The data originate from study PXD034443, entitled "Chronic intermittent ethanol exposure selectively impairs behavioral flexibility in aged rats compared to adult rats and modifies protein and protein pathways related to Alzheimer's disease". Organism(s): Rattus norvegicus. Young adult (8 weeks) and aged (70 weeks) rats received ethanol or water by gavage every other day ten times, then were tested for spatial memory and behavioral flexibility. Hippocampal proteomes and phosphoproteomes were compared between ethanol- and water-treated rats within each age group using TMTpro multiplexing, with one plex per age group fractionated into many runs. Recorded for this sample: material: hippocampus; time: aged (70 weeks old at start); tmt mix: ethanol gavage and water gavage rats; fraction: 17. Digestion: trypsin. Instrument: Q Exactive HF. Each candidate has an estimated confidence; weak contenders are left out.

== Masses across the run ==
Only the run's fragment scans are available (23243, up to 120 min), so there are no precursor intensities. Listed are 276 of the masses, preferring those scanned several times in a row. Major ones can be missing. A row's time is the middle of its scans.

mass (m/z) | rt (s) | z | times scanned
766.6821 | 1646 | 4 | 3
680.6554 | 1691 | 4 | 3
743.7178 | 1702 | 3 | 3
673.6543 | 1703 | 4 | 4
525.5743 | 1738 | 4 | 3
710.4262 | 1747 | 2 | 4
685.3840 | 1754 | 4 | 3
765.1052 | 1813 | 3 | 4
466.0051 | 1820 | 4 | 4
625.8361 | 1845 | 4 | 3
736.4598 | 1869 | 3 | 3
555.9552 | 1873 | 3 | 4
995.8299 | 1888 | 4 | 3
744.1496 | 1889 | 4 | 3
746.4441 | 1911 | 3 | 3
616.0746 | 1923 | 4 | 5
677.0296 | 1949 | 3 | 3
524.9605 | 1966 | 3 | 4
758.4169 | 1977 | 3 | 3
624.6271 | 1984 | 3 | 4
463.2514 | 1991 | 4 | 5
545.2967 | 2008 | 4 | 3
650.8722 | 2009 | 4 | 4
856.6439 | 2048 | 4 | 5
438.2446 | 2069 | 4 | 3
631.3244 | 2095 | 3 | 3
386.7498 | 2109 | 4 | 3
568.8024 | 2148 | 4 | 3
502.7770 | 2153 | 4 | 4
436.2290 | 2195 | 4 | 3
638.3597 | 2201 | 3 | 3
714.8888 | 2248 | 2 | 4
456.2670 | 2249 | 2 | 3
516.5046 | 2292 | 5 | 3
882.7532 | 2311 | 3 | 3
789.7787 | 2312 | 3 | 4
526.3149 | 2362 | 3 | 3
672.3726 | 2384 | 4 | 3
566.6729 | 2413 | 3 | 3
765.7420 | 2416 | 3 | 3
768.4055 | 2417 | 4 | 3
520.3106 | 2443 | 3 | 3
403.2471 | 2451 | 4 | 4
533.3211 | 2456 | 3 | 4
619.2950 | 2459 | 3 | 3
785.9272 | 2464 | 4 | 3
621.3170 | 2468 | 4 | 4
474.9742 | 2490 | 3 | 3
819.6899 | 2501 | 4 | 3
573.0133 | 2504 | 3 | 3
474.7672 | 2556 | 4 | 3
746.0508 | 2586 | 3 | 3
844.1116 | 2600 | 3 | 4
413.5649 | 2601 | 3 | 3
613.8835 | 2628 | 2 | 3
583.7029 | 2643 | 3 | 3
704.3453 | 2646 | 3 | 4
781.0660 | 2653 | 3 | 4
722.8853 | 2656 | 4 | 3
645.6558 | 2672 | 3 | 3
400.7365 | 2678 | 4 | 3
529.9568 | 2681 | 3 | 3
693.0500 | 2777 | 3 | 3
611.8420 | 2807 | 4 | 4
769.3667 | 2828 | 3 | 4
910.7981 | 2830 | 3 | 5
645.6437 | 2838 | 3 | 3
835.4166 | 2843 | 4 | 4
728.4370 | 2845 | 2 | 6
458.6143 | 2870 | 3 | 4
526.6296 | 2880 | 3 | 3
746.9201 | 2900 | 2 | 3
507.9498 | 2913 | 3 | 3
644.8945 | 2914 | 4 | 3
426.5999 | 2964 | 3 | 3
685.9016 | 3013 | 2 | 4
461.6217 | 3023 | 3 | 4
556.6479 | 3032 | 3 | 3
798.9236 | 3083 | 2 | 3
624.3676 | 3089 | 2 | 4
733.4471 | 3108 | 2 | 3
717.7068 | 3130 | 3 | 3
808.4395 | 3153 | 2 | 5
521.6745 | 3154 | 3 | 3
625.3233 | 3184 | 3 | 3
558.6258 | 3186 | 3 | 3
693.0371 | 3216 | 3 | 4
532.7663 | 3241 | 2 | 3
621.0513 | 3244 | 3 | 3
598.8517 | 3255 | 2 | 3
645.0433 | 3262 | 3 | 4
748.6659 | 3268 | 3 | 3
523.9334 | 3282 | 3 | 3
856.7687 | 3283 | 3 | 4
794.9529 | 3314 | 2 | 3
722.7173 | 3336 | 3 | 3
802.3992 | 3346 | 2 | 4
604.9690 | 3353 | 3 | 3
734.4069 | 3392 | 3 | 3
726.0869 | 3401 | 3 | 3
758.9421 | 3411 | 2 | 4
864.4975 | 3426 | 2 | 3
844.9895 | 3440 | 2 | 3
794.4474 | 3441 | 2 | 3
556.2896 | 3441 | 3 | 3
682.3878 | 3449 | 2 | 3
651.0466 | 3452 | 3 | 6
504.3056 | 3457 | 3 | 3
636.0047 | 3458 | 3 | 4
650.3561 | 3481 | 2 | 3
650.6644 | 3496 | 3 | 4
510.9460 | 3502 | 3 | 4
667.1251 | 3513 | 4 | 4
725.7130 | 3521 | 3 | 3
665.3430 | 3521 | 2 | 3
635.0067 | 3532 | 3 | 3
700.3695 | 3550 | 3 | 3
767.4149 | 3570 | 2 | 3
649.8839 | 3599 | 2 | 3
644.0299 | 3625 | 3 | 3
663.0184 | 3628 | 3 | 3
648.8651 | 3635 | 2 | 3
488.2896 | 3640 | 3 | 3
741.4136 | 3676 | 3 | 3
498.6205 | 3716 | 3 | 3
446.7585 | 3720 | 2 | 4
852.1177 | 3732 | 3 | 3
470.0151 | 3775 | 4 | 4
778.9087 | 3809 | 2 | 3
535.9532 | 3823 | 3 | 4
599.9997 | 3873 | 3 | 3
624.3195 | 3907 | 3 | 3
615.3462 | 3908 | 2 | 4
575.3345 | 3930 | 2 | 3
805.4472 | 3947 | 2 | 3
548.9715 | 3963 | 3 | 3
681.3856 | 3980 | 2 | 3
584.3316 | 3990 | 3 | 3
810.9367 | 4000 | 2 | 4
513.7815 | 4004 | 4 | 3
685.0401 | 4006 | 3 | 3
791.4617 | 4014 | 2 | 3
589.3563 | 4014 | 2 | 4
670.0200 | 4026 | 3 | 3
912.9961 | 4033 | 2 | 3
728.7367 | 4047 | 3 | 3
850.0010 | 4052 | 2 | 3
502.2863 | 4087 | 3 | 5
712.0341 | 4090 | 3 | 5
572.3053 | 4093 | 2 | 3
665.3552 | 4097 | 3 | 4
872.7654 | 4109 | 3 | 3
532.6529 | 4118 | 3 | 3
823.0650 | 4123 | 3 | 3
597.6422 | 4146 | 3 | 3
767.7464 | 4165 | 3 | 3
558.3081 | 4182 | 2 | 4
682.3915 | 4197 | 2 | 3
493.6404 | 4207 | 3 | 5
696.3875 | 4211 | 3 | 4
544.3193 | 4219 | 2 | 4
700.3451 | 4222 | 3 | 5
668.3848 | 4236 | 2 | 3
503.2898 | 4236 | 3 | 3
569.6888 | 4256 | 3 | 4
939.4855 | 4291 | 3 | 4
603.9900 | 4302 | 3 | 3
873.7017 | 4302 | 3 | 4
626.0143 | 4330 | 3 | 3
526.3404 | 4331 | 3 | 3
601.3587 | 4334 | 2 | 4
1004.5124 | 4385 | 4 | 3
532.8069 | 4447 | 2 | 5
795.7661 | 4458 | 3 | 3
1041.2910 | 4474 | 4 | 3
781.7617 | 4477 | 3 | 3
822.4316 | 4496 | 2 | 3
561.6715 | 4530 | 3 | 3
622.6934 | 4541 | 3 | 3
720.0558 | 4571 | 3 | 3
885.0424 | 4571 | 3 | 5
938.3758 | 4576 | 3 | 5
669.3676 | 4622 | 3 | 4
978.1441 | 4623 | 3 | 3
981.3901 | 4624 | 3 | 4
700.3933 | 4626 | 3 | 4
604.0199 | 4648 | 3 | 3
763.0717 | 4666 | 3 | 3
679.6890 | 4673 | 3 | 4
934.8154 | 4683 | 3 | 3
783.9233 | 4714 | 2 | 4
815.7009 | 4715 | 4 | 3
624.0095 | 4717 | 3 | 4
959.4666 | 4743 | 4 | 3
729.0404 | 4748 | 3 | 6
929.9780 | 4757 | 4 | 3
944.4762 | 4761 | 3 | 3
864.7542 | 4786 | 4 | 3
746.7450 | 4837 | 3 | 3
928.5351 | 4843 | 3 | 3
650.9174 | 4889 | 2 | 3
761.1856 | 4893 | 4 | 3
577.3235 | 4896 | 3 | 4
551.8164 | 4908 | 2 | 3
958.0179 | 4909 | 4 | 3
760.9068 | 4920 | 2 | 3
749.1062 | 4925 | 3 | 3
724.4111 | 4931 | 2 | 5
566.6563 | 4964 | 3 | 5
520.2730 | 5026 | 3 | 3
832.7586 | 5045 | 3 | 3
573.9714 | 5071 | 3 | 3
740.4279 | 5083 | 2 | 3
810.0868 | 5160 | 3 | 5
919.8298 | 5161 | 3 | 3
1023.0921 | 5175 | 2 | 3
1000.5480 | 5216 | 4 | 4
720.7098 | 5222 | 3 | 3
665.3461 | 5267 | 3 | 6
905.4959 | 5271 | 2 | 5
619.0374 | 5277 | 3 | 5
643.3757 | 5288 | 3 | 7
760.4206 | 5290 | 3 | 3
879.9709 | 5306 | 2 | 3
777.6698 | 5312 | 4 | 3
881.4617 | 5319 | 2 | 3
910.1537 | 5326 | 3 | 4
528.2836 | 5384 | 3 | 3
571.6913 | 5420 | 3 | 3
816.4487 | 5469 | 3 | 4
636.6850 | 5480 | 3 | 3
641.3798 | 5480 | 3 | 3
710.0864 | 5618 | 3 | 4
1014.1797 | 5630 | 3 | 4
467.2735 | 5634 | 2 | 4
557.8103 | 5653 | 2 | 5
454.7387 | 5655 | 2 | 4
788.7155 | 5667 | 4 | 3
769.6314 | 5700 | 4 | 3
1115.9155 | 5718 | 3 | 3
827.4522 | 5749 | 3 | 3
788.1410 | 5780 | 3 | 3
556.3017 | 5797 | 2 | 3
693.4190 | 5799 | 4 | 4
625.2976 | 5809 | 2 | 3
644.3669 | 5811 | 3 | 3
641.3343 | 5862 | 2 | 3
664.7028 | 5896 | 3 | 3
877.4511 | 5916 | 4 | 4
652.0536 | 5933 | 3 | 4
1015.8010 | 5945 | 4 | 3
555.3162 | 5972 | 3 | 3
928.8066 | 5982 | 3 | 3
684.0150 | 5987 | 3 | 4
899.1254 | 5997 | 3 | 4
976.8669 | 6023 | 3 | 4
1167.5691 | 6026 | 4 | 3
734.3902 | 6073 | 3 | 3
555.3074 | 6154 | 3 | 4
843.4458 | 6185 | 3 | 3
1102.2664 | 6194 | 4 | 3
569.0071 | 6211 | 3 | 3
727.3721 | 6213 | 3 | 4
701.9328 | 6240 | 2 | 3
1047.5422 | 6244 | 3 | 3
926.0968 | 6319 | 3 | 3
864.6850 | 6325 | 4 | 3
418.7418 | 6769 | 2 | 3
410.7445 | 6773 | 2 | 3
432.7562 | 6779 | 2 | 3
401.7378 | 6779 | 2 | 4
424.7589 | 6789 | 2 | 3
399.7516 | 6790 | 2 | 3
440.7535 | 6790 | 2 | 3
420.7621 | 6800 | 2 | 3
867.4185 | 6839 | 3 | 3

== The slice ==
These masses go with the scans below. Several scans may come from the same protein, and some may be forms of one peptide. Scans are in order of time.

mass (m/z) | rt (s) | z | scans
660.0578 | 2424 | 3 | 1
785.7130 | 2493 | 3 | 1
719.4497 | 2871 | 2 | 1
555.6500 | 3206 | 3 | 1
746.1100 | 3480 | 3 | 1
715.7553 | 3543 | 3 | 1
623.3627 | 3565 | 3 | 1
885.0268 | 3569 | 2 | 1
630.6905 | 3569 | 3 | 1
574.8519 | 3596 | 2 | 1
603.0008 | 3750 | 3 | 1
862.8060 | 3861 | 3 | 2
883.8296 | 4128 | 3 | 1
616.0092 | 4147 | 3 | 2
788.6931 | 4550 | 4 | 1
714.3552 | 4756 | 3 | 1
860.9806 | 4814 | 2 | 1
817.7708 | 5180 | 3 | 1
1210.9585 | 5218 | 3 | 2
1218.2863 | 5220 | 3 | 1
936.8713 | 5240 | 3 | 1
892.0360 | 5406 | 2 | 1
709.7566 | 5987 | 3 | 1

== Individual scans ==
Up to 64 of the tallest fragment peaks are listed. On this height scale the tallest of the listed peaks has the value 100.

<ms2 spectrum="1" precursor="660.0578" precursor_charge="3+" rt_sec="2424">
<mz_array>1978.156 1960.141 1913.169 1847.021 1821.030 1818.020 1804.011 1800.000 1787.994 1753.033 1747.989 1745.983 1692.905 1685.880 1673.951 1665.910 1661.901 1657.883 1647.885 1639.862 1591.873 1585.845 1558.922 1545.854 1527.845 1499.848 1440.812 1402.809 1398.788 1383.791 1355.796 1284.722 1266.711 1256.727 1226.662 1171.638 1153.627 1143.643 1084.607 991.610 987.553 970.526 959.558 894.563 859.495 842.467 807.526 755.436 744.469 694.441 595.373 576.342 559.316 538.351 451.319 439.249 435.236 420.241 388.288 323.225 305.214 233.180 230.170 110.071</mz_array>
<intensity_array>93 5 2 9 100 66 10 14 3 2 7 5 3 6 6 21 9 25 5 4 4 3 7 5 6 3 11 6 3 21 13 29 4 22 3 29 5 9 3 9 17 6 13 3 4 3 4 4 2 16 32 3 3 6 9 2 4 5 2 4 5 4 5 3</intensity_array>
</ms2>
Matches:
* (tmtpro)-DRPVSQPSLVGSK(tmtpro) (prob. 99%)
Protein: Serine/threonine-protein kinase WNK1 (Wnk1, Q9JIH7)
Peak assignments:
305.214  whole tag
420.241  b1
451.319  y1
538.351  y2
559.316  b2-NH3
576.342  b2
595.373  y3
694.441  y4
755.436  b4-NH3
807.526  y5
842.467  b5-NH3
859.495  b5
894.563  y6
959.558  a6
970.526  b6-NH3
987.553  b6
991.610  y7
1084.607  b7
1143.643  a8
1153.627  b8-H2O
1171.638  b8
1256.727  a9
1266.711  b9-H2O
1284.722  b9
1355.796  a10
1383.791  b10
1402.809  y11
1440.812  b11
1499.848  a12
1527.845  b12
1558.922  y12
1978.156  precursor

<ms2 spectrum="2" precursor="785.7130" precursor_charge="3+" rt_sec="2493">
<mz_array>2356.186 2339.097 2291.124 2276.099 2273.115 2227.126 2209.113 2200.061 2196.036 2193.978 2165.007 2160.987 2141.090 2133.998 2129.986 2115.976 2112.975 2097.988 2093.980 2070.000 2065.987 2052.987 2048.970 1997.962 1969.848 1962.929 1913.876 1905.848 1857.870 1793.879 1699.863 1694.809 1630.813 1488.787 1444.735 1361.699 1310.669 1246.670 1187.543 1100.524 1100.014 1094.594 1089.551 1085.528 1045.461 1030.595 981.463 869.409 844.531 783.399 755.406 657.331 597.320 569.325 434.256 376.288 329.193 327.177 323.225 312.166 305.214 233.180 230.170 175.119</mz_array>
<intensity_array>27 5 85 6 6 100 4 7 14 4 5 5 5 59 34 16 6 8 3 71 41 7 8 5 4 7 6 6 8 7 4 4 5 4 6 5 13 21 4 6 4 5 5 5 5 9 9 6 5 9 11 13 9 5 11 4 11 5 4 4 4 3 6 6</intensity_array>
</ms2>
Matches:
* (tmtpro)-EYWM(ox)DSEGEM(ox)K(tmtpro)PGR (prob. 90%)
Protein: Activated RNA polymerase II transcriptional coactivator p15 (Sub1, Q63396)
Peak assignments:
175.119  y1
305.214  whole tag
312.166  y3-NH3
329.193  y3
434.256  b1
569.325  a2
597.320  b2
755.406  a3
783.399  b3
844.531  y5-CH4SO
981.463  b5-CH4SO
1030.595  y7-CH4SO
1045.461  b5
1094.594  y7
1246.670  y9-CH4SO
1310.669  y9
1361.699  y10-CH4SO
1694.809  y12-CH4SO
1857.870  y13-CH4SO
1962.929  b11-CH4SO

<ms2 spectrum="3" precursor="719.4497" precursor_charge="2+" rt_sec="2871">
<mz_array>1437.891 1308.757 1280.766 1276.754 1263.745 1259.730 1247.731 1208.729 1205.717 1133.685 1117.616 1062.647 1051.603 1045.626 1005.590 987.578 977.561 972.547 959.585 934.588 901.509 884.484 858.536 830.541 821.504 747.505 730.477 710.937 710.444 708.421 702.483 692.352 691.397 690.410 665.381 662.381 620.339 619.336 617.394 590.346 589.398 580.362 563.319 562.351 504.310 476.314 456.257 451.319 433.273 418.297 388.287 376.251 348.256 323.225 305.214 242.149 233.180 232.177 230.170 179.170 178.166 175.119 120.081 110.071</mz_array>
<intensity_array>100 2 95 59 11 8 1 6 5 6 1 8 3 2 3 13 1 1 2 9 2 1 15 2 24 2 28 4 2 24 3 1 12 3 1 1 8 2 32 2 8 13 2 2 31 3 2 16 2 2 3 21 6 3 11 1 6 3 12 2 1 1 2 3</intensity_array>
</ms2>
Matches:
* (tmtpro)-AQIIQEK(tmtpro) (prob. 35%)
* (tmtpro)-AQLLQEK(tmtpro) (prob. 30%)
* (tmtpro)-AQLIQEK(tmtpro) (prob. 30%)
Protein: Coiled-coil domain-containing protein 127 (Ccdc127, Q6PEB9) (or a close relative)
Peak assignments (first sequence):
242.149  int. QI
305.214  whole tag
348.256  a1
376.251  b1
451.319  y1
476.314  a2
504.310  b2
562.351  y2-H2O
580.362  y2
589.398  a3
617.394  b3
690.410  y3-H2O
691.397  y3-NH3
702.483  a4
708.421  y3
710.444  precursor-H2O++
710.937  precursor-NH3++
730.477  b4
821.504  y4
830.541  a5
858.536  b5
934.588  y5
959.585  a6
987.578  b6
1045.626  y6-NH3
1062.647  y6
1437.891  precursor

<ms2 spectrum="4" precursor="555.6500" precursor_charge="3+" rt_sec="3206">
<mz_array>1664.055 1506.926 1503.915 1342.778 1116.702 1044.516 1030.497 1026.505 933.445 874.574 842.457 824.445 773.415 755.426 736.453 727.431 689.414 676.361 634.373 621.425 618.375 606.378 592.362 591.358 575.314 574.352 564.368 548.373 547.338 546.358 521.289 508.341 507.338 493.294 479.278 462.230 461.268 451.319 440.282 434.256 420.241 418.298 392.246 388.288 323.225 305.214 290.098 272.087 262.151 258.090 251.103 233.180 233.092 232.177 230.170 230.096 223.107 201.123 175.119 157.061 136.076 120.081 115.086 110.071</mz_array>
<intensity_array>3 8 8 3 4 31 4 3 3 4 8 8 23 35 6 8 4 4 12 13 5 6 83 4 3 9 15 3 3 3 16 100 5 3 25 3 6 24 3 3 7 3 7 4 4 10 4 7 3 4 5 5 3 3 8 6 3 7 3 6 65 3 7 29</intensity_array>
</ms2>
Matches:
* (tmtpro)-SSLYSSDIGK(tmtpro) (prob. 99%)
Protein: 2-oxoadipate dehydrogenase complex component E1 (Dhtkd1, Q4KLP0)
Peak assignments:
136.076  immonium Y
201.123  int. SL
223.107  int. YS-CO
233.092  int. YS-H2O
251.103  int. YS
272.087  int. SSD-H2O
290.098  int. SSD
305.214  whole tag
392.246  b1
451.319  y1
461.268  b2-H2O
479.278  b2
508.341  y2
564.368  a3
574.352  b3-H2O
592.362  b3
621.425  y3
727.431  a4
736.453  y4
755.426  b4
824.445  b5-H2O
842.457  b5
1026.505  b7-H2O
1044.516  b7

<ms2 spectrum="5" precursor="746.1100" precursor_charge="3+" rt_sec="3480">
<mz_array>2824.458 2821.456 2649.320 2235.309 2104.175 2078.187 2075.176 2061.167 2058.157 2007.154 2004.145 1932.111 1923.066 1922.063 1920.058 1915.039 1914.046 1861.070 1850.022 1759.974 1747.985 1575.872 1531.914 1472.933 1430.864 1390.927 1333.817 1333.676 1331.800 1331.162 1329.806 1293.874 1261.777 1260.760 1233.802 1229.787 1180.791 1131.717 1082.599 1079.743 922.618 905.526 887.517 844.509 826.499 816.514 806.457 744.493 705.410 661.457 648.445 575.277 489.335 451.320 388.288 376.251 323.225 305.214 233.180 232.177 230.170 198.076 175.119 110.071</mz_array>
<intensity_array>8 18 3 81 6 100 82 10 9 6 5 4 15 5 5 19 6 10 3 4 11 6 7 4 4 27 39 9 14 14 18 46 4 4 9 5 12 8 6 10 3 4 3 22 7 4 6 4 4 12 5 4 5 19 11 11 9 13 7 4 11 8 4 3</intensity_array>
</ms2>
Matches:
* (tmtpro)-ALSETVAEQSVRPLK(tmtpro) (prob. 99%)
Protein: RCG37902 (Lrrc8b, A6K5Q4)
Peak assignments:
305.214  whole tag
376.251  b1
451.320  y1
489.335  b2
661.457  y3
705.410  b4
806.457  b5
887.517  b6-H2O
905.526  b6
1131.717  y7
1260.760  y8
1331.800  y9
1430.864  y10
1531.914  y11
1575.872  b12
1747.985  y13
1861.070  y14

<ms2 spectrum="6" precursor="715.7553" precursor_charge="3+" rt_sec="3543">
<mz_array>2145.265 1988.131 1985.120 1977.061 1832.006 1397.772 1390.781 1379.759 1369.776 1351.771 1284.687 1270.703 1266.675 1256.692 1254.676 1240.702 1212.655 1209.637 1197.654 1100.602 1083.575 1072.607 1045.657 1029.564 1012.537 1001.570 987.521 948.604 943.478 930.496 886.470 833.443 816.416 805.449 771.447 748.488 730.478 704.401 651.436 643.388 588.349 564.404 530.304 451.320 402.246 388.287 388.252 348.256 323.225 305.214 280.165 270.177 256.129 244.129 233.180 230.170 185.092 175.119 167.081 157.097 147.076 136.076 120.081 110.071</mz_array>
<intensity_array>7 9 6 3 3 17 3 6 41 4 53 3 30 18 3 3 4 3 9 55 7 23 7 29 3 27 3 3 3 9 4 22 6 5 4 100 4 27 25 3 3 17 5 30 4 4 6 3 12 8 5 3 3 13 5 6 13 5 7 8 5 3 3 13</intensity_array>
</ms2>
Matches:
* (tmtpro)-RQDEPVAPSIPSLK(tmtpro) (prob. 99%)
Protein: R3H domain and coiled-coil containing 1 (R3hcc1, F1LZB0)
Peak assignments:
157.097  int. PS-CO
167.081  int. PS-H2O
185.092  int. PS
256.129  int. APS
305.214  whole tag
451.320  y1
564.404  y2
651.436  y3
704.401  b3
730.478  y4-H2O
748.488  y4
805.449  a4
816.416  b4-NH3
833.443  b4
930.496  b5
948.604  y6
1001.570  a6
1012.537  b6-NH3
1029.564  b6
1045.657  y7
1072.607  a7
1083.575  b7-NH3
1100.602  b7
1197.654  b8
1256.692  a9
1266.675  b9-H2O
1284.687  b9
1369.776  a10
1379.759  b10-H2O
1397.772  b10

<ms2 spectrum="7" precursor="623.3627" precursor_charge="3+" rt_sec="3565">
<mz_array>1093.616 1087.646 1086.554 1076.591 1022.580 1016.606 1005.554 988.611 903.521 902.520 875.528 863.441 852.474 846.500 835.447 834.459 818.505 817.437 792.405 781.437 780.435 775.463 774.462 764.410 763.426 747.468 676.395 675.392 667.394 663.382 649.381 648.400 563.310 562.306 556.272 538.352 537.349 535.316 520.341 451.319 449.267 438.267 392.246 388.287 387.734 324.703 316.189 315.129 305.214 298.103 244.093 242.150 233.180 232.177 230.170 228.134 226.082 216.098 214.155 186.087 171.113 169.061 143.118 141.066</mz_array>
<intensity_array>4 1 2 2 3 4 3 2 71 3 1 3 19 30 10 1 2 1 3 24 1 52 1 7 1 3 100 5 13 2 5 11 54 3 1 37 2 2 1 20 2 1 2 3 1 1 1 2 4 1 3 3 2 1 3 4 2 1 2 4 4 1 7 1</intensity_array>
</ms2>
Matches:
* (tmtpro)-SGNIVAGIANESK(tmtpro) (prob. 99%)
Protein: GMP synthase [glutamine-hydrolyzing] (Gmps, Q4V7C6)
Peak assignments:
143.118  int. VA-CO
171.113  int. VA
186.087  int. AN
216.098  int. NE-CO
226.082  int. NE-H2O
228.134  int. NI
242.150  int. AGI
244.093  int. NE
305.214  whole tag
315.129  int. ANE
392.246  b1
449.267  b2
451.319  y1
520.341  y2-H2O
535.316  a3
538.352  y2
563.310  b3
648.400  a4
649.381  y3-H2O
667.394  y3
676.395  b4
747.468  a5
763.426  y4-H2O
764.410  y4-NH3
775.463  b5
781.437  y4
818.505  a6
834.459  y5-H2O
835.447  y5-NH3
846.500  b6
852.474  y5
875.528  a7
903.521  b7
988.611  a8
1005.554  y7-NH3
1016.606  b8
1022.580  y7
1076.591  y8-NH3
1087.646  b9
1093.616  y8

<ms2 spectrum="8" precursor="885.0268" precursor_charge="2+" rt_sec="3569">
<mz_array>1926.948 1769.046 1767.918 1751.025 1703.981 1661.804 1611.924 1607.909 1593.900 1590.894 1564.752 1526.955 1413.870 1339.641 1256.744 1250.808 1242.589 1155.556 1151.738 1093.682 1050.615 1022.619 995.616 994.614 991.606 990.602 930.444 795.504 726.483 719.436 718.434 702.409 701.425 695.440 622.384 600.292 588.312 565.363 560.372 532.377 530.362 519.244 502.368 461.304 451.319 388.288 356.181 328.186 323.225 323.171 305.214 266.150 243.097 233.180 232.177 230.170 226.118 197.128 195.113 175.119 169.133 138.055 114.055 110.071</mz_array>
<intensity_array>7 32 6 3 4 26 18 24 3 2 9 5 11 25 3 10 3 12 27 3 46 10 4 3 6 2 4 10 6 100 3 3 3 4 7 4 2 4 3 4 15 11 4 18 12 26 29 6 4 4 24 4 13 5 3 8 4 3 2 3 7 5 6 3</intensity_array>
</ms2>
Matches:
* (ac)-AELYVK(tmtpro)PGNK(tmtpro) (prob. 99%)
Protein: Steroid receptor RNA activator 1 (Sra1, Q6QGW5)
Peak assignments:
114.055  b1
243.097  b2
305.214  whole tag
328.186  a3
356.181  b3
451.319  y1
502.368  int. K(tmtpro)P-CO
519.244  b4
530.362  int. K(tmtpro)P
532.377  int. VK(tmtpro)
565.363  y2
622.384  y3
695.440  int. YVK(tmtpro)
701.425  y4-H2O
702.409  y4-NH3
719.436  y4
1022.619  a6
1050.615  b6
1151.738  y5
1250.808  y6
1413.870  y7
1526.955  y8
1769.046  precursor

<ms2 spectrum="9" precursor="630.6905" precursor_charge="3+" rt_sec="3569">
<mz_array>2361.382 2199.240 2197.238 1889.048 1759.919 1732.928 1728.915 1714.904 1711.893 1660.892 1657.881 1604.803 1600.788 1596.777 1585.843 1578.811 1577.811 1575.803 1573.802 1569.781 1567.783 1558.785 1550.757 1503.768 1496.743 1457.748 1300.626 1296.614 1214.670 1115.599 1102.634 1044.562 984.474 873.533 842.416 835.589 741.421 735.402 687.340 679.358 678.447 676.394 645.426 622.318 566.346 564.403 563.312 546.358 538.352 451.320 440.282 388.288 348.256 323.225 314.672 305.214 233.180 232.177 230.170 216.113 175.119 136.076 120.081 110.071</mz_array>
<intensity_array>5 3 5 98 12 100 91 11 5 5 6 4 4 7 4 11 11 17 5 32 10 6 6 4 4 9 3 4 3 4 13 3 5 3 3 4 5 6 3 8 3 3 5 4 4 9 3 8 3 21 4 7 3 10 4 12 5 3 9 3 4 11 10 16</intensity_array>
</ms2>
Matches:
* (tmtpro)-SGNIVAGIANESK(tmtpro) with a sodium ion in place of a proton (+21.982 Da) (unlocalised) (prob. 40%)
Protein: GMP synthase [glutamine-hydrolyzing] (Gmps, Q4V7C6), if the peptide is right
Peak assignments:
305.214  whole tag
451.320  y1
538.352  y2
563.312  b3
676.394  b4
1044.562  y7
1115.599  y8
1214.670  y9

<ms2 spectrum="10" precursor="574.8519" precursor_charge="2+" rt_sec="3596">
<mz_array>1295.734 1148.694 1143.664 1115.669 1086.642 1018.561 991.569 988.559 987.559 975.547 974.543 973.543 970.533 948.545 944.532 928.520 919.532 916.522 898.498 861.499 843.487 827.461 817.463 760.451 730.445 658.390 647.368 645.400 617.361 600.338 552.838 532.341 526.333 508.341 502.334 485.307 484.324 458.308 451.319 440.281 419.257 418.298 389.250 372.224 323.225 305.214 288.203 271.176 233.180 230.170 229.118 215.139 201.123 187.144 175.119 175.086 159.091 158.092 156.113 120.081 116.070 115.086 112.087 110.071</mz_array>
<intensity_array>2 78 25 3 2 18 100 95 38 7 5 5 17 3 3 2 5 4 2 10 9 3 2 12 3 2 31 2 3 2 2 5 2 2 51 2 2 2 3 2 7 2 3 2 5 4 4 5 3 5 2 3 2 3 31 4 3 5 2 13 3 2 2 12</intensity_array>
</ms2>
Matches:
* (tmtpro)-NIDLTLR (prob. 99%)
Protein: NmrA-like family domain-containing protein 1 (Fragments) (Nmral1, P86172)
Peak assignments:
112.087  immonium R-NH3
158.092  y1-NH3
175.119  y1
271.176  y2-NH3
288.203  y2
305.214  whole tag
372.224  y3-NH3
389.250  y3
419.257  b1
484.324  y4-H2O
485.307  y4-NH3
502.334  y4
532.341  b2
600.338  y5-NH3
617.361  y5
647.368  b3
730.445  y6
760.451  b4
843.487  b5-H2O
861.499  b5
1148.694  precursor

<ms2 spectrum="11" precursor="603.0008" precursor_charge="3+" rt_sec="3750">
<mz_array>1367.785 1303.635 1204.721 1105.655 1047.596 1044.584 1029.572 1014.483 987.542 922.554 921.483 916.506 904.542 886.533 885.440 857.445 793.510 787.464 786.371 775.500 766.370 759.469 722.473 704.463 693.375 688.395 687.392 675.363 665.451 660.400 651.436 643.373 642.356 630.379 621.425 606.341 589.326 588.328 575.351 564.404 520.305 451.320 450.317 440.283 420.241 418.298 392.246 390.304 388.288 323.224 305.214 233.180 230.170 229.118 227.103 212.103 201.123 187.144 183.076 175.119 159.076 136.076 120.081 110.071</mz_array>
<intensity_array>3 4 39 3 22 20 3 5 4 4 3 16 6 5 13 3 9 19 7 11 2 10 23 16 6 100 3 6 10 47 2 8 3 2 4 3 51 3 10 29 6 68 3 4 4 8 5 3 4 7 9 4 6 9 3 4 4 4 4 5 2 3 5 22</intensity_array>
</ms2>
Matches:
* (tmtpro)-SQS(ph)VVEAGTLK(tmtpro) (prob. 99%)
Protein: Clavesin-1 (Clvs1, A6JFQ6)
Peak assignments:
159.076  int. GT
201.123  int. VE-CO
229.118  int. VE
305.214  whole tag
392.246  b1
451.320  y1
520.305  b2
564.404  y2
589.326  b3-H3PO4
665.451  y3
688.395  b4-H3PO4
704.463  y4-H2O
722.473  y4
775.500  y5-H2O
786.371  b4
787.464  b5-H3PO4
793.510  y5
857.445  a5
885.440  b5
904.542  y6-H2O
916.506  b6-H3PO4
922.554  y6
987.542  b7-H3PO4
1014.483  b6

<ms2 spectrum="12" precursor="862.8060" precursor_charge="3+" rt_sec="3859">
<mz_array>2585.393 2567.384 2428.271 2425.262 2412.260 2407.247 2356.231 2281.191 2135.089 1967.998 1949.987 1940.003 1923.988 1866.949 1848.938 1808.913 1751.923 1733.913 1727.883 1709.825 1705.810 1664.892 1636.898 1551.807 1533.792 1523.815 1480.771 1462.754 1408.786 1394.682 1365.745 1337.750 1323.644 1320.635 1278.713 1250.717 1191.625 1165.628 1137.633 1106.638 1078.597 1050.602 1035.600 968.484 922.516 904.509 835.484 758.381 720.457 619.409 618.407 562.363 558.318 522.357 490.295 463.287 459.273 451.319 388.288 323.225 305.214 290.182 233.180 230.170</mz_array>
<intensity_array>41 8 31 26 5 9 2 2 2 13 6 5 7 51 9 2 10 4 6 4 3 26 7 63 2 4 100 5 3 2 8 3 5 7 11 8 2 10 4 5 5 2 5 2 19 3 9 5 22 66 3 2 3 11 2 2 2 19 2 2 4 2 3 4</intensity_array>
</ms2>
Matches:
* (tmtpro)-TRPGSFQSLSDALSDTPAK(tmtpro) (prob. 99%)
Protein: Spermatogenesis-defective protein 39 homolog (Vipas39, Q5PQN6)
Peak assignments:
305.214  whole tag
451.319  y1
522.357  y2
562.363  b2
619.409  y3
720.457  y4
835.484  y5
904.509  y6-H2O
922.516  y6
1035.600  y7
1050.602  a7
1078.597  b7
1106.638  y8
1137.633  a8
1165.628  b8
1250.717  a9
1278.713  b9
1337.750  a10
1365.745  b10
1462.754  b11-H2O
1480.771  b11
1523.815  a12
1533.792  b12-H2O
1551.807  b12
1636.898  a13
1664.892  b13
1733.913  b14-H2O
1751.923  b14
1848.938  b15-H2O
1866.949  b15
1940.003  a16
1949.987  b16-H2O
1967.998  b16

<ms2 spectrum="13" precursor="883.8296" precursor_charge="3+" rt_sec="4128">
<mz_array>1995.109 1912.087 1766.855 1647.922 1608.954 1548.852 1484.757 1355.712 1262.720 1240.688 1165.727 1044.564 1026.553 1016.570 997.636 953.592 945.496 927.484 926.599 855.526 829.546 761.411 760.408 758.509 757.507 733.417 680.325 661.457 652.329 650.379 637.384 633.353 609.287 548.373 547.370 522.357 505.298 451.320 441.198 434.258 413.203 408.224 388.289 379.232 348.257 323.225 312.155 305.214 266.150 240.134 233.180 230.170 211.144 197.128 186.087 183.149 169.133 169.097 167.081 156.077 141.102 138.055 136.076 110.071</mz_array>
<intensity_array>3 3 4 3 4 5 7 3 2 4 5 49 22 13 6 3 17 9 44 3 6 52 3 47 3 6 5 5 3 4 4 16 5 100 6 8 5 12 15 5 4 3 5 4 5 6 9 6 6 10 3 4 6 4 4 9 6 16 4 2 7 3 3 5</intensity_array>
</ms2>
Matches:
* (tmtpro)-EAQQPSVPVDEPAAPAPLPK(tmtpro) (prob. 99%)
Protein: Hematopoietic lineage cell-specific protein (Hcls1, Q68FX4)
Peak assignments:
141.102  int. PA-CO
169.097  int. PA
169.133  int. VP-CO
183.149  int. PL-CO
197.128  int. VP
211.144  int. PL
240.134  int. PAA
266.150  int. PAP
305.214  whole tag
312.155  int. PVD
379.232  int. PAPL
408.224  int. PAAPA
434.258  b1
441.198  int. PVDE
451.320  y1
505.298  b2
548.373  y2
609.287  int. PVDEPA
633.353  b3
661.457  y3
733.417  a4
758.509  y4
761.411  b4
829.546  y5
926.599  y6
927.484  b6-H2O
945.496  b6
997.636  y7
1016.570  a7
1026.553  b7-H2O
1044.564  b7
1165.727  y9
1240.688  b9
1355.712  b10
1484.757  b11

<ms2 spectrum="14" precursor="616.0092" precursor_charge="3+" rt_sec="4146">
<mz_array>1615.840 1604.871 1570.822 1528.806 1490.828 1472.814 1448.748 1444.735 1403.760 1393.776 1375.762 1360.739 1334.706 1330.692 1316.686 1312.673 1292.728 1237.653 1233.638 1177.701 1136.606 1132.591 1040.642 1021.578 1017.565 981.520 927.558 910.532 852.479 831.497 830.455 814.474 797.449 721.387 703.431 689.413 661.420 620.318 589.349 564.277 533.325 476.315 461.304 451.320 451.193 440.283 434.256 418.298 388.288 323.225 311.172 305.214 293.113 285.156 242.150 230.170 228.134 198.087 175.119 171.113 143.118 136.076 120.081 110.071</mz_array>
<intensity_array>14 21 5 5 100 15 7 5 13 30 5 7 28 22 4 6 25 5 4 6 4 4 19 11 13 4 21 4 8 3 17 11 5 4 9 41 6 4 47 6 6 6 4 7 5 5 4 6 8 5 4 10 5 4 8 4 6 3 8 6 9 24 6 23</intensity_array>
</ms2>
Matches: unknown

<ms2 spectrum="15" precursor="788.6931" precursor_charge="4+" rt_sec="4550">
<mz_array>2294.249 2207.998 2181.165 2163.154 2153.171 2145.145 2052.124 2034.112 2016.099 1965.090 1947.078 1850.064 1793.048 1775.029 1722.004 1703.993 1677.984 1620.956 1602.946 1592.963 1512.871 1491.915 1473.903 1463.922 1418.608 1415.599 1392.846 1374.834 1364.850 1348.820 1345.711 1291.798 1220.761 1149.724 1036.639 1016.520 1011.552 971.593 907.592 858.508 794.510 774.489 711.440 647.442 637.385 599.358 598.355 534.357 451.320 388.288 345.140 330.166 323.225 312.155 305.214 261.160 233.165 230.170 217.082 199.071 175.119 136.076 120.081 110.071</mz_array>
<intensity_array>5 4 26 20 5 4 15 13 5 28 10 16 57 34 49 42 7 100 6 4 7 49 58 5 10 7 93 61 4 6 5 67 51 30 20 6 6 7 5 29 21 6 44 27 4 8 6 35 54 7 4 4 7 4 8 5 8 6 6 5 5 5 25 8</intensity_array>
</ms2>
Matches:
* (tmtpro)-K(tmtpro)NGQLAATVETAGDSELFLM(ox)K(tmtpro) (prob. 99%)
Protein: Fascin (Fscn1, P85845)
Peak assignments:
120.081  immonium F
199.071  int. SE-H2O
217.082  int. SE
233.165  int. LF-CO
261.160  int. LF
305.214  whole tag
312.155  int. TVE-H2O
330.166  int. TVE
345.140  int. TAGD
451.320  y1
534.357  y2-CH4SO
598.355  y2
647.442  y3-CH4SO
711.440  y3
794.510  y4-CH4SO
858.508  y4
907.592  y5-CH4SO
971.593  y5
1036.639  b4
1149.724  b5
1220.761  b6
1291.798  b7
1364.850  a8
1374.834  b8-H2O
1392.846  b8
1463.922  a9
1473.903  b9-H2O
1491.915  b9
1592.963  a10
1602.946  b10-H2O
1620.956  b10
1703.993  b11-H2O
1722.004  b11
1775.029  b12-H2O
1793.048  b12
1850.064  b13
1947.078  b14-H2O
1965.090  b14
2034.112  b15-H2O
2052.124  b15
2153.171  a16
2163.154  b16-H2O
2181.165  b16
2294.249  b17

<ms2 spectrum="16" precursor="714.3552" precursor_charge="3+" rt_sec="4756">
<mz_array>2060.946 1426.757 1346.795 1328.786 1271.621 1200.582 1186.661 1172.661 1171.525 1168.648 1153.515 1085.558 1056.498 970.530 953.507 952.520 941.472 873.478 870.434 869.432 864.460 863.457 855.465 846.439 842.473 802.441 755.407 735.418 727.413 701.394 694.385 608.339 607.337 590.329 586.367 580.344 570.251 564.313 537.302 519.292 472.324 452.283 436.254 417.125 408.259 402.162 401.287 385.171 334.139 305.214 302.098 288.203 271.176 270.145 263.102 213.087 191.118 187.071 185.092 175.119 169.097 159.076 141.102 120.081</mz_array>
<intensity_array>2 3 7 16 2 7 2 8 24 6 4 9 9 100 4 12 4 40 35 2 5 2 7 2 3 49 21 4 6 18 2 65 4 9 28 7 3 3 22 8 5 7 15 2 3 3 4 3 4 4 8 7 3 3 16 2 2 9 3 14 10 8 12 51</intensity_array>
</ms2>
Matches:
* (tmtpro)-MTAFDADDPATDNALLR (prob. 99%)
Protein: Cadherin-13 (Cdh13, F1M7X3)
Peak assignments:
120.081  immonium F
141.102  int. PA-CO
159.076  int. DA-CO
169.097  int. PA
175.119  y1
185.092  int. DP-CO
187.071  int. DA
213.087  int. DP
263.102  int. FD
270.145  int. PAT
271.176  y2-NH3
288.203  y2
302.098  int. DAD
305.214  whole tag
334.139  int. AFD
385.171  int. DPAT
401.287  y3
402.162  int. ATDN
408.259  a1
417.125  int. DADD
436.254  b1
472.324  y4
519.292  b2-H2O
537.302  b2
570.251  int. PATDNA
580.344  a3
586.367  y5
590.329  b3-H2O
608.339  b3
701.394  y6
727.413  a4
755.407  b4
802.441  y7
855.465  y8-H2O
870.434  b5
873.478  y8
941.472  b6
952.520  y9-H2O
953.507  y9-NH3
970.530  y9
1056.498  b7
1085.558  y10
1153.515  b8-H2O
1171.525  b8
1200.582  y11
1271.621  y12

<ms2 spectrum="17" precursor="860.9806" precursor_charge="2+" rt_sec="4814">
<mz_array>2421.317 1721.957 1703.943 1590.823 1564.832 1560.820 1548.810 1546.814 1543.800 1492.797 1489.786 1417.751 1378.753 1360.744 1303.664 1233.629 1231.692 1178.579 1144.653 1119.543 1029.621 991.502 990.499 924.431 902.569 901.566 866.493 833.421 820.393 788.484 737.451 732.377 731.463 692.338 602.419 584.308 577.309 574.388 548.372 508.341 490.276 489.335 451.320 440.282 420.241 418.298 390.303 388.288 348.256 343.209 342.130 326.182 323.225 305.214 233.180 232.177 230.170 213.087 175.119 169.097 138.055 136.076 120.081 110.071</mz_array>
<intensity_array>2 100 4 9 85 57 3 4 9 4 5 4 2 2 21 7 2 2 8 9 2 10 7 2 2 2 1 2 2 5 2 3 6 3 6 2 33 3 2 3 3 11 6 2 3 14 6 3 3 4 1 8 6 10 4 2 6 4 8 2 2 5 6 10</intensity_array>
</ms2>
Matches:
* (tmtpro)-LAIEGLQDSFPAR (prob. 99%)
Protein: Clavesin-1 (Clvs1, A6JFQ6) (or a close relative)
Peak assignments:
120.081  immonium F
175.119  y1
305.214  whole tag
326.182  y3-NH3
343.209  y3
390.303  a1
418.298  b1
489.335  b2
490.276  y4
577.309  y5
602.419  b3
692.338  y6
731.463  b4
788.484  b5
820.393  y7
901.566  b6
902.569  b6 isotope
990.499  y9
1029.621  b7
1119.543  y10
1144.653  b8
1231.692  b9
1303.664  y12
1360.744  b10-H2O
1378.753  b10

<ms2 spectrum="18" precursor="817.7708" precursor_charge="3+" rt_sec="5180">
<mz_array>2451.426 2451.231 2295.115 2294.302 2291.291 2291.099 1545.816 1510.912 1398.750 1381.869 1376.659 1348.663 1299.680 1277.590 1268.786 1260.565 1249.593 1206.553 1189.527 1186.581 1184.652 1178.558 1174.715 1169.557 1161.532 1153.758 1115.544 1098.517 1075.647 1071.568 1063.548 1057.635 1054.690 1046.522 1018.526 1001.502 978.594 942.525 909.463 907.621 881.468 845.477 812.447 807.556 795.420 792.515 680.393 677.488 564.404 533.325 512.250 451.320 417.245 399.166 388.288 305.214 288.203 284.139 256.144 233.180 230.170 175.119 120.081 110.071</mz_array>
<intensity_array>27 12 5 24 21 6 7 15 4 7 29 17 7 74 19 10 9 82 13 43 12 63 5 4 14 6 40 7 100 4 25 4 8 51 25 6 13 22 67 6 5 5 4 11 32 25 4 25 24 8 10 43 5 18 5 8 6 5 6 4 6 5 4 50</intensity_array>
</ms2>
Matches:
* (tmtpro)-VEFDNHC(cam)AVPWDLLK(tmtpro) (prob. 99%)
Protein: RCG37902 (Lrrc8b, A6K5Q4)
Peak assignments:
110.071  immonium H
120.081  immonium F
256.144  int. PW-CO
284.139  int. PW
305.214  whole tag
399.166  int. PWD
451.320  y1
512.250  int. PWDL
533.325  b2
564.404  y2
677.488  y3
680.393  b3
792.515  y4
795.420  b4
881.468  a5
909.463  b5
978.594  y5
1018.526  a6
1046.522  b6
1057.635  y6-H2O
1075.647  y6
1174.715  y7
1178.558  a7
1189.527  b7-NH3
1206.553  b7
1249.593  a8
1260.565  b8-NH3
1277.590  b8
1348.663  a9
1376.659  b9

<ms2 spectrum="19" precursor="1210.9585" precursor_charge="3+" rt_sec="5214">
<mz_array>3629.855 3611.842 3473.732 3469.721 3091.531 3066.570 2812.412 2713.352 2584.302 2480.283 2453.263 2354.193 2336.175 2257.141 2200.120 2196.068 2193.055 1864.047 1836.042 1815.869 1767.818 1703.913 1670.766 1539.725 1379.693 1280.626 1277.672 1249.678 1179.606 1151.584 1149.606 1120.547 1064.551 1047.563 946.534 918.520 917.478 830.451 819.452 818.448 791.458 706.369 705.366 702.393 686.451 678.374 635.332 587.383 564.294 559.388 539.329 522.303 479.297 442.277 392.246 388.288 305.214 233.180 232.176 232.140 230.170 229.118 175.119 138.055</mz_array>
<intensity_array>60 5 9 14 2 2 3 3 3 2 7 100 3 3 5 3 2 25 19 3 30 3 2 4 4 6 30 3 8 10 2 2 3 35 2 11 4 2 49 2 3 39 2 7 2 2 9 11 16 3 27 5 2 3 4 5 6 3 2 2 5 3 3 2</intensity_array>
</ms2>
Matches:
* (tmtpro)-SGDAAIVEMVPGK(tmtpro)PMC(cam)VESFSQYPPLGR (prob. 99%)
Protein: Elongation factor 1-alpha 2 (Eef1a2, P62632)
Peak assignments:
175.119  y1
229.118  int. VE
232.140  y2
305.214  whole tag
392.246  b1
442.277  y4
522.303  y5-NH3
539.329  y5
564.294  b3
587.383  int. PGK(tmtpro)
635.332  b4
678.374  a5
686.451  int. VPGK(tmtpro)
702.393  y6
706.369  b5
791.458  a6
819.452  b6
830.451  y7
917.478  y8
918.520  b7
1047.563  b8
1064.551  y9
1151.584  y10
1249.678  a10
1277.672  b10
1280.626  y11
1379.693  y12
1539.725  y13
1670.766  y14
1767.818  y15
1836.042  a13
1864.047  b13
2200.120  y16
2257.141  y17
2336.175  y18-H2O
2354.193  y18
2453.263  y19
2480.283  b18
2584.302  y20
2713.352  y21
2812.412  y22

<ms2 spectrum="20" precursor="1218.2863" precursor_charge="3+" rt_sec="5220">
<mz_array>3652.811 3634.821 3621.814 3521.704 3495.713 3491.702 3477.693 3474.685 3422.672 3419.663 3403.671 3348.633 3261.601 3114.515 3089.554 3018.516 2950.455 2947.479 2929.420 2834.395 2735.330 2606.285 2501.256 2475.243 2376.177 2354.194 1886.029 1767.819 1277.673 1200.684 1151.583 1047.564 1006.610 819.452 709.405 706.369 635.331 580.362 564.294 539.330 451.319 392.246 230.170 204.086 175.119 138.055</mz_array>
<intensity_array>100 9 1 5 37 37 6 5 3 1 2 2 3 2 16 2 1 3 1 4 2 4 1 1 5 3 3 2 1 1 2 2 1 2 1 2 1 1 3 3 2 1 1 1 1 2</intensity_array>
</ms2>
Matches: no peptide assigned

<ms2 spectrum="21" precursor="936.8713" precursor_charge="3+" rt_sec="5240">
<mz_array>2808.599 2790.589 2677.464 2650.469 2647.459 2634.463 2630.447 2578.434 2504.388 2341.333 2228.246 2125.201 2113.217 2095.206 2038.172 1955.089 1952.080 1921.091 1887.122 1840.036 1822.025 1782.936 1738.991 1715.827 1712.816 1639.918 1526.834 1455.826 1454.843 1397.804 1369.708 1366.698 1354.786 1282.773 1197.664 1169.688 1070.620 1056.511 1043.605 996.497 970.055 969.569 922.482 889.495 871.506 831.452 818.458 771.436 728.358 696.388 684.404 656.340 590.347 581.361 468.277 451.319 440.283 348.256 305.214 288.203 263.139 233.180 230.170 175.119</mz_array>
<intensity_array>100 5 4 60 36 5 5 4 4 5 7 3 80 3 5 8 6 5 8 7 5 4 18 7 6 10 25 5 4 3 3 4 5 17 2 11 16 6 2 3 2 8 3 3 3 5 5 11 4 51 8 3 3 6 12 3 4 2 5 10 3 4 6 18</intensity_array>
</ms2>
Matches:
* (tmtpro)-YIDPEK(tmtpro)GDIVTVVSPALLDR (prob. 99%)
Protein: Cadherin-13 (Cdh13, F1M7X3)
Peak assignments:
175.119  y1
305.214  whole tag
440.283  a1
468.277  b1
581.361  b2
684.404  y6
696.388  b3
771.436  y7
831.452  int. PEK(tmtpro)GD
922.482  b5
969.569  y9
970.055  b12++
1070.620  y10
1169.688  y11
1282.773  y12
1354.786  b6
1397.804  y13
1526.834  b8
1639.918  b9
1738.991  b10
1822.025  b11-H2O
1840.036  b11
1887.122  y15
1921.091  b12-H2O
2038.172  b13
2095.206  y17-H2O
2113.217  y17
2125.201  b14
2228.246  y18
2341.333  y19
2808.599  precursor

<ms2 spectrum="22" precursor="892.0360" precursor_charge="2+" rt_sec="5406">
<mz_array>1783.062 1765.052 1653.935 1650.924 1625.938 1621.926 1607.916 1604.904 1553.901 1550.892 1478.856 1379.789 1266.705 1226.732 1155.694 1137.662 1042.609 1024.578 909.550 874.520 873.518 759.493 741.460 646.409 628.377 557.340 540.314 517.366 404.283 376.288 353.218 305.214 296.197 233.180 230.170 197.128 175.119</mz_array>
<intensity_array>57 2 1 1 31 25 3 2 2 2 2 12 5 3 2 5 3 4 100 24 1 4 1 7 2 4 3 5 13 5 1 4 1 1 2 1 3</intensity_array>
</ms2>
Matches:
* (tmtpro)-VLELDPALAPVVSR (prob. 99%)
Protein: AH receptor-interacting protein (Aip, Q5FWY5)
Peak assignments:
175.119  y1
197.128  int. PV
296.197  int. PVV
305.214  whole tag
353.218  int. PALA
376.288  a1
404.283  b1
517.366  b2
540.314  y5-NH3
557.340  y5
628.377  y6
646.409  b3
741.460  y7
759.493  b4
874.520  b5
909.550  y9
1024.578  y10
1042.609  b7
1137.662  y11
1155.694  b8
1226.732  b9
1266.705  y12
1379.789  y13
1783.062  precursor

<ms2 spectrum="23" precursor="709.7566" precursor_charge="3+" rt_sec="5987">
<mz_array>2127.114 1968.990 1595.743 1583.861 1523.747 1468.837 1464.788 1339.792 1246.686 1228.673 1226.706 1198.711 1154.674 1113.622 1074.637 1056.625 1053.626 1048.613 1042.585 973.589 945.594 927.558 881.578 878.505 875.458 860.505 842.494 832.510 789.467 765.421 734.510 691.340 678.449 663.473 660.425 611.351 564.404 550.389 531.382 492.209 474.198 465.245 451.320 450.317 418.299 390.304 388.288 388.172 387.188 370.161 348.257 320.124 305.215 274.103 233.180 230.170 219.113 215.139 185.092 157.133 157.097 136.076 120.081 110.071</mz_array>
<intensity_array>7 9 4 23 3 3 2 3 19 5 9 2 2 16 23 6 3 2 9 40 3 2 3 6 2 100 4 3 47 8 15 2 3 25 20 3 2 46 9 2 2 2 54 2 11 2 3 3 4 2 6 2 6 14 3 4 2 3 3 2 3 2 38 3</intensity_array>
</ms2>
Matches: unidentified

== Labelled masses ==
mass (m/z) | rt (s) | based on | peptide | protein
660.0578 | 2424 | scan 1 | (tmtpro)-DRPVSQPSLVGSK(tmtpro) | Wnk1
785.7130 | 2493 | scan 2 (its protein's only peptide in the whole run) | (tmtpro)-EYWM(ox)DSEGEM(ox)K(tmtpro)PGR | Sub1 (rests on one peptide)
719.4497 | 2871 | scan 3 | (tmtpro)-AQIIQEK(tmtpro) (I or L uncertain) | Ccdc127 (or a close relative)
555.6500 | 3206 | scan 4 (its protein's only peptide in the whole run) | (tmtpro)-SSLYSSDIGK(tmtpro) | Dhtkd1 (rests on one peptide)
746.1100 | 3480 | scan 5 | (tmtpro)-ALSETVAEQSVRPLK(tmtpro) | Lrrc8b
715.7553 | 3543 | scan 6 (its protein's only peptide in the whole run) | (tmtpro)-RQDEPVAPSIPSLK(tmtpro) | R3hcc1 (rests on one peptide)
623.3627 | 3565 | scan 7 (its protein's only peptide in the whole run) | (tmtpro)-SGNIVAGIANESK(tmtpro) | Gmps (rests on one peptide)
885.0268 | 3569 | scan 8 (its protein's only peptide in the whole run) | (ac)-AELYVK(tmtpro)PGNK(tmtpro) | Sra1 (rests on one peptide)
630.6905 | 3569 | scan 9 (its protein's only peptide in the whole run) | (tmtpro)-SGNIVAGIANESK(tmtpro) with a sodium ion in place of a proton (+21.982 Da) (unlocalised) (only a guess) | Gmps, if the peptide is right (rests on one peptide)
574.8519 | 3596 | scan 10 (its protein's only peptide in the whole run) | (tmtpro)-NIDLTLR | Nmral1 (rests on one peptide)
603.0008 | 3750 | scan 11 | (tmtpro)-SQS(ph)VVEAGTLK(tmtpro) | Clvs1
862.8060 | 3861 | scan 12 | (tmtpro)-TRPGSFQSLSDALSDTPAK(tmtpro) | Vipas39
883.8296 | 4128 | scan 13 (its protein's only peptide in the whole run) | (tmtpro)-EAQQPSVPVDEPAAPAPLPK(tmtpro) | Hcls1 (rests on one peptide)
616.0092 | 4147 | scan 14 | no label | -
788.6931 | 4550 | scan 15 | (tmtpro)-K(tmtpro)NGQLAATVETAGDSELFLM(ox)K(tmtpro) | Fscn1
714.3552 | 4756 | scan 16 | (tmtpro)-MTAFDADDPATDNALLR | Cdh13
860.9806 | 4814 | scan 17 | (tmtpro)-LAIEGLQDSFPAR | Clvs1 (or a close relative)
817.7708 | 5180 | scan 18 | (tmtpro)-VEFDNHC(cam)AVPWDLLK(tmtpro) | Lrrc8b
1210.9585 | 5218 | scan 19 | (tmtpro)-SGDAAIVEMVPGK(tmtpro)PMC(cam)VESFSQYPPLGR | Eef1a2
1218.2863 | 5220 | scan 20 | no label | -
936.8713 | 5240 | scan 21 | (tmtpro)-YIDPEK(tmtpro)GDIVTVVSPALLDR | Cdh13
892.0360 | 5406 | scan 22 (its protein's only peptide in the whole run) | (tmtpro)-VLELDPALAPVVSR | Aip (rests on one peptide)
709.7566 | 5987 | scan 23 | no label | -

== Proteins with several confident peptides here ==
- Scans 5 and 18: 2 peptides of RCG37902 (Lrrc8b, A6K5Q4). These scans cover residues 60-74 and 168-182 of its 803 residues.
- Scans 11 and 17: 2 peptides of Clavesin-1 (Clvs1, A6JFQ6). These scans cover residues 204-216 and 327-337 of its 354 residues. 1 of the peptides could also come from a close relative.
- Scans 16 and 21: 2 peptides of Cadherin-13 (Cdh13, F1M7X3). These scans cover residues 297-313 and 330-349 of its 744 residues.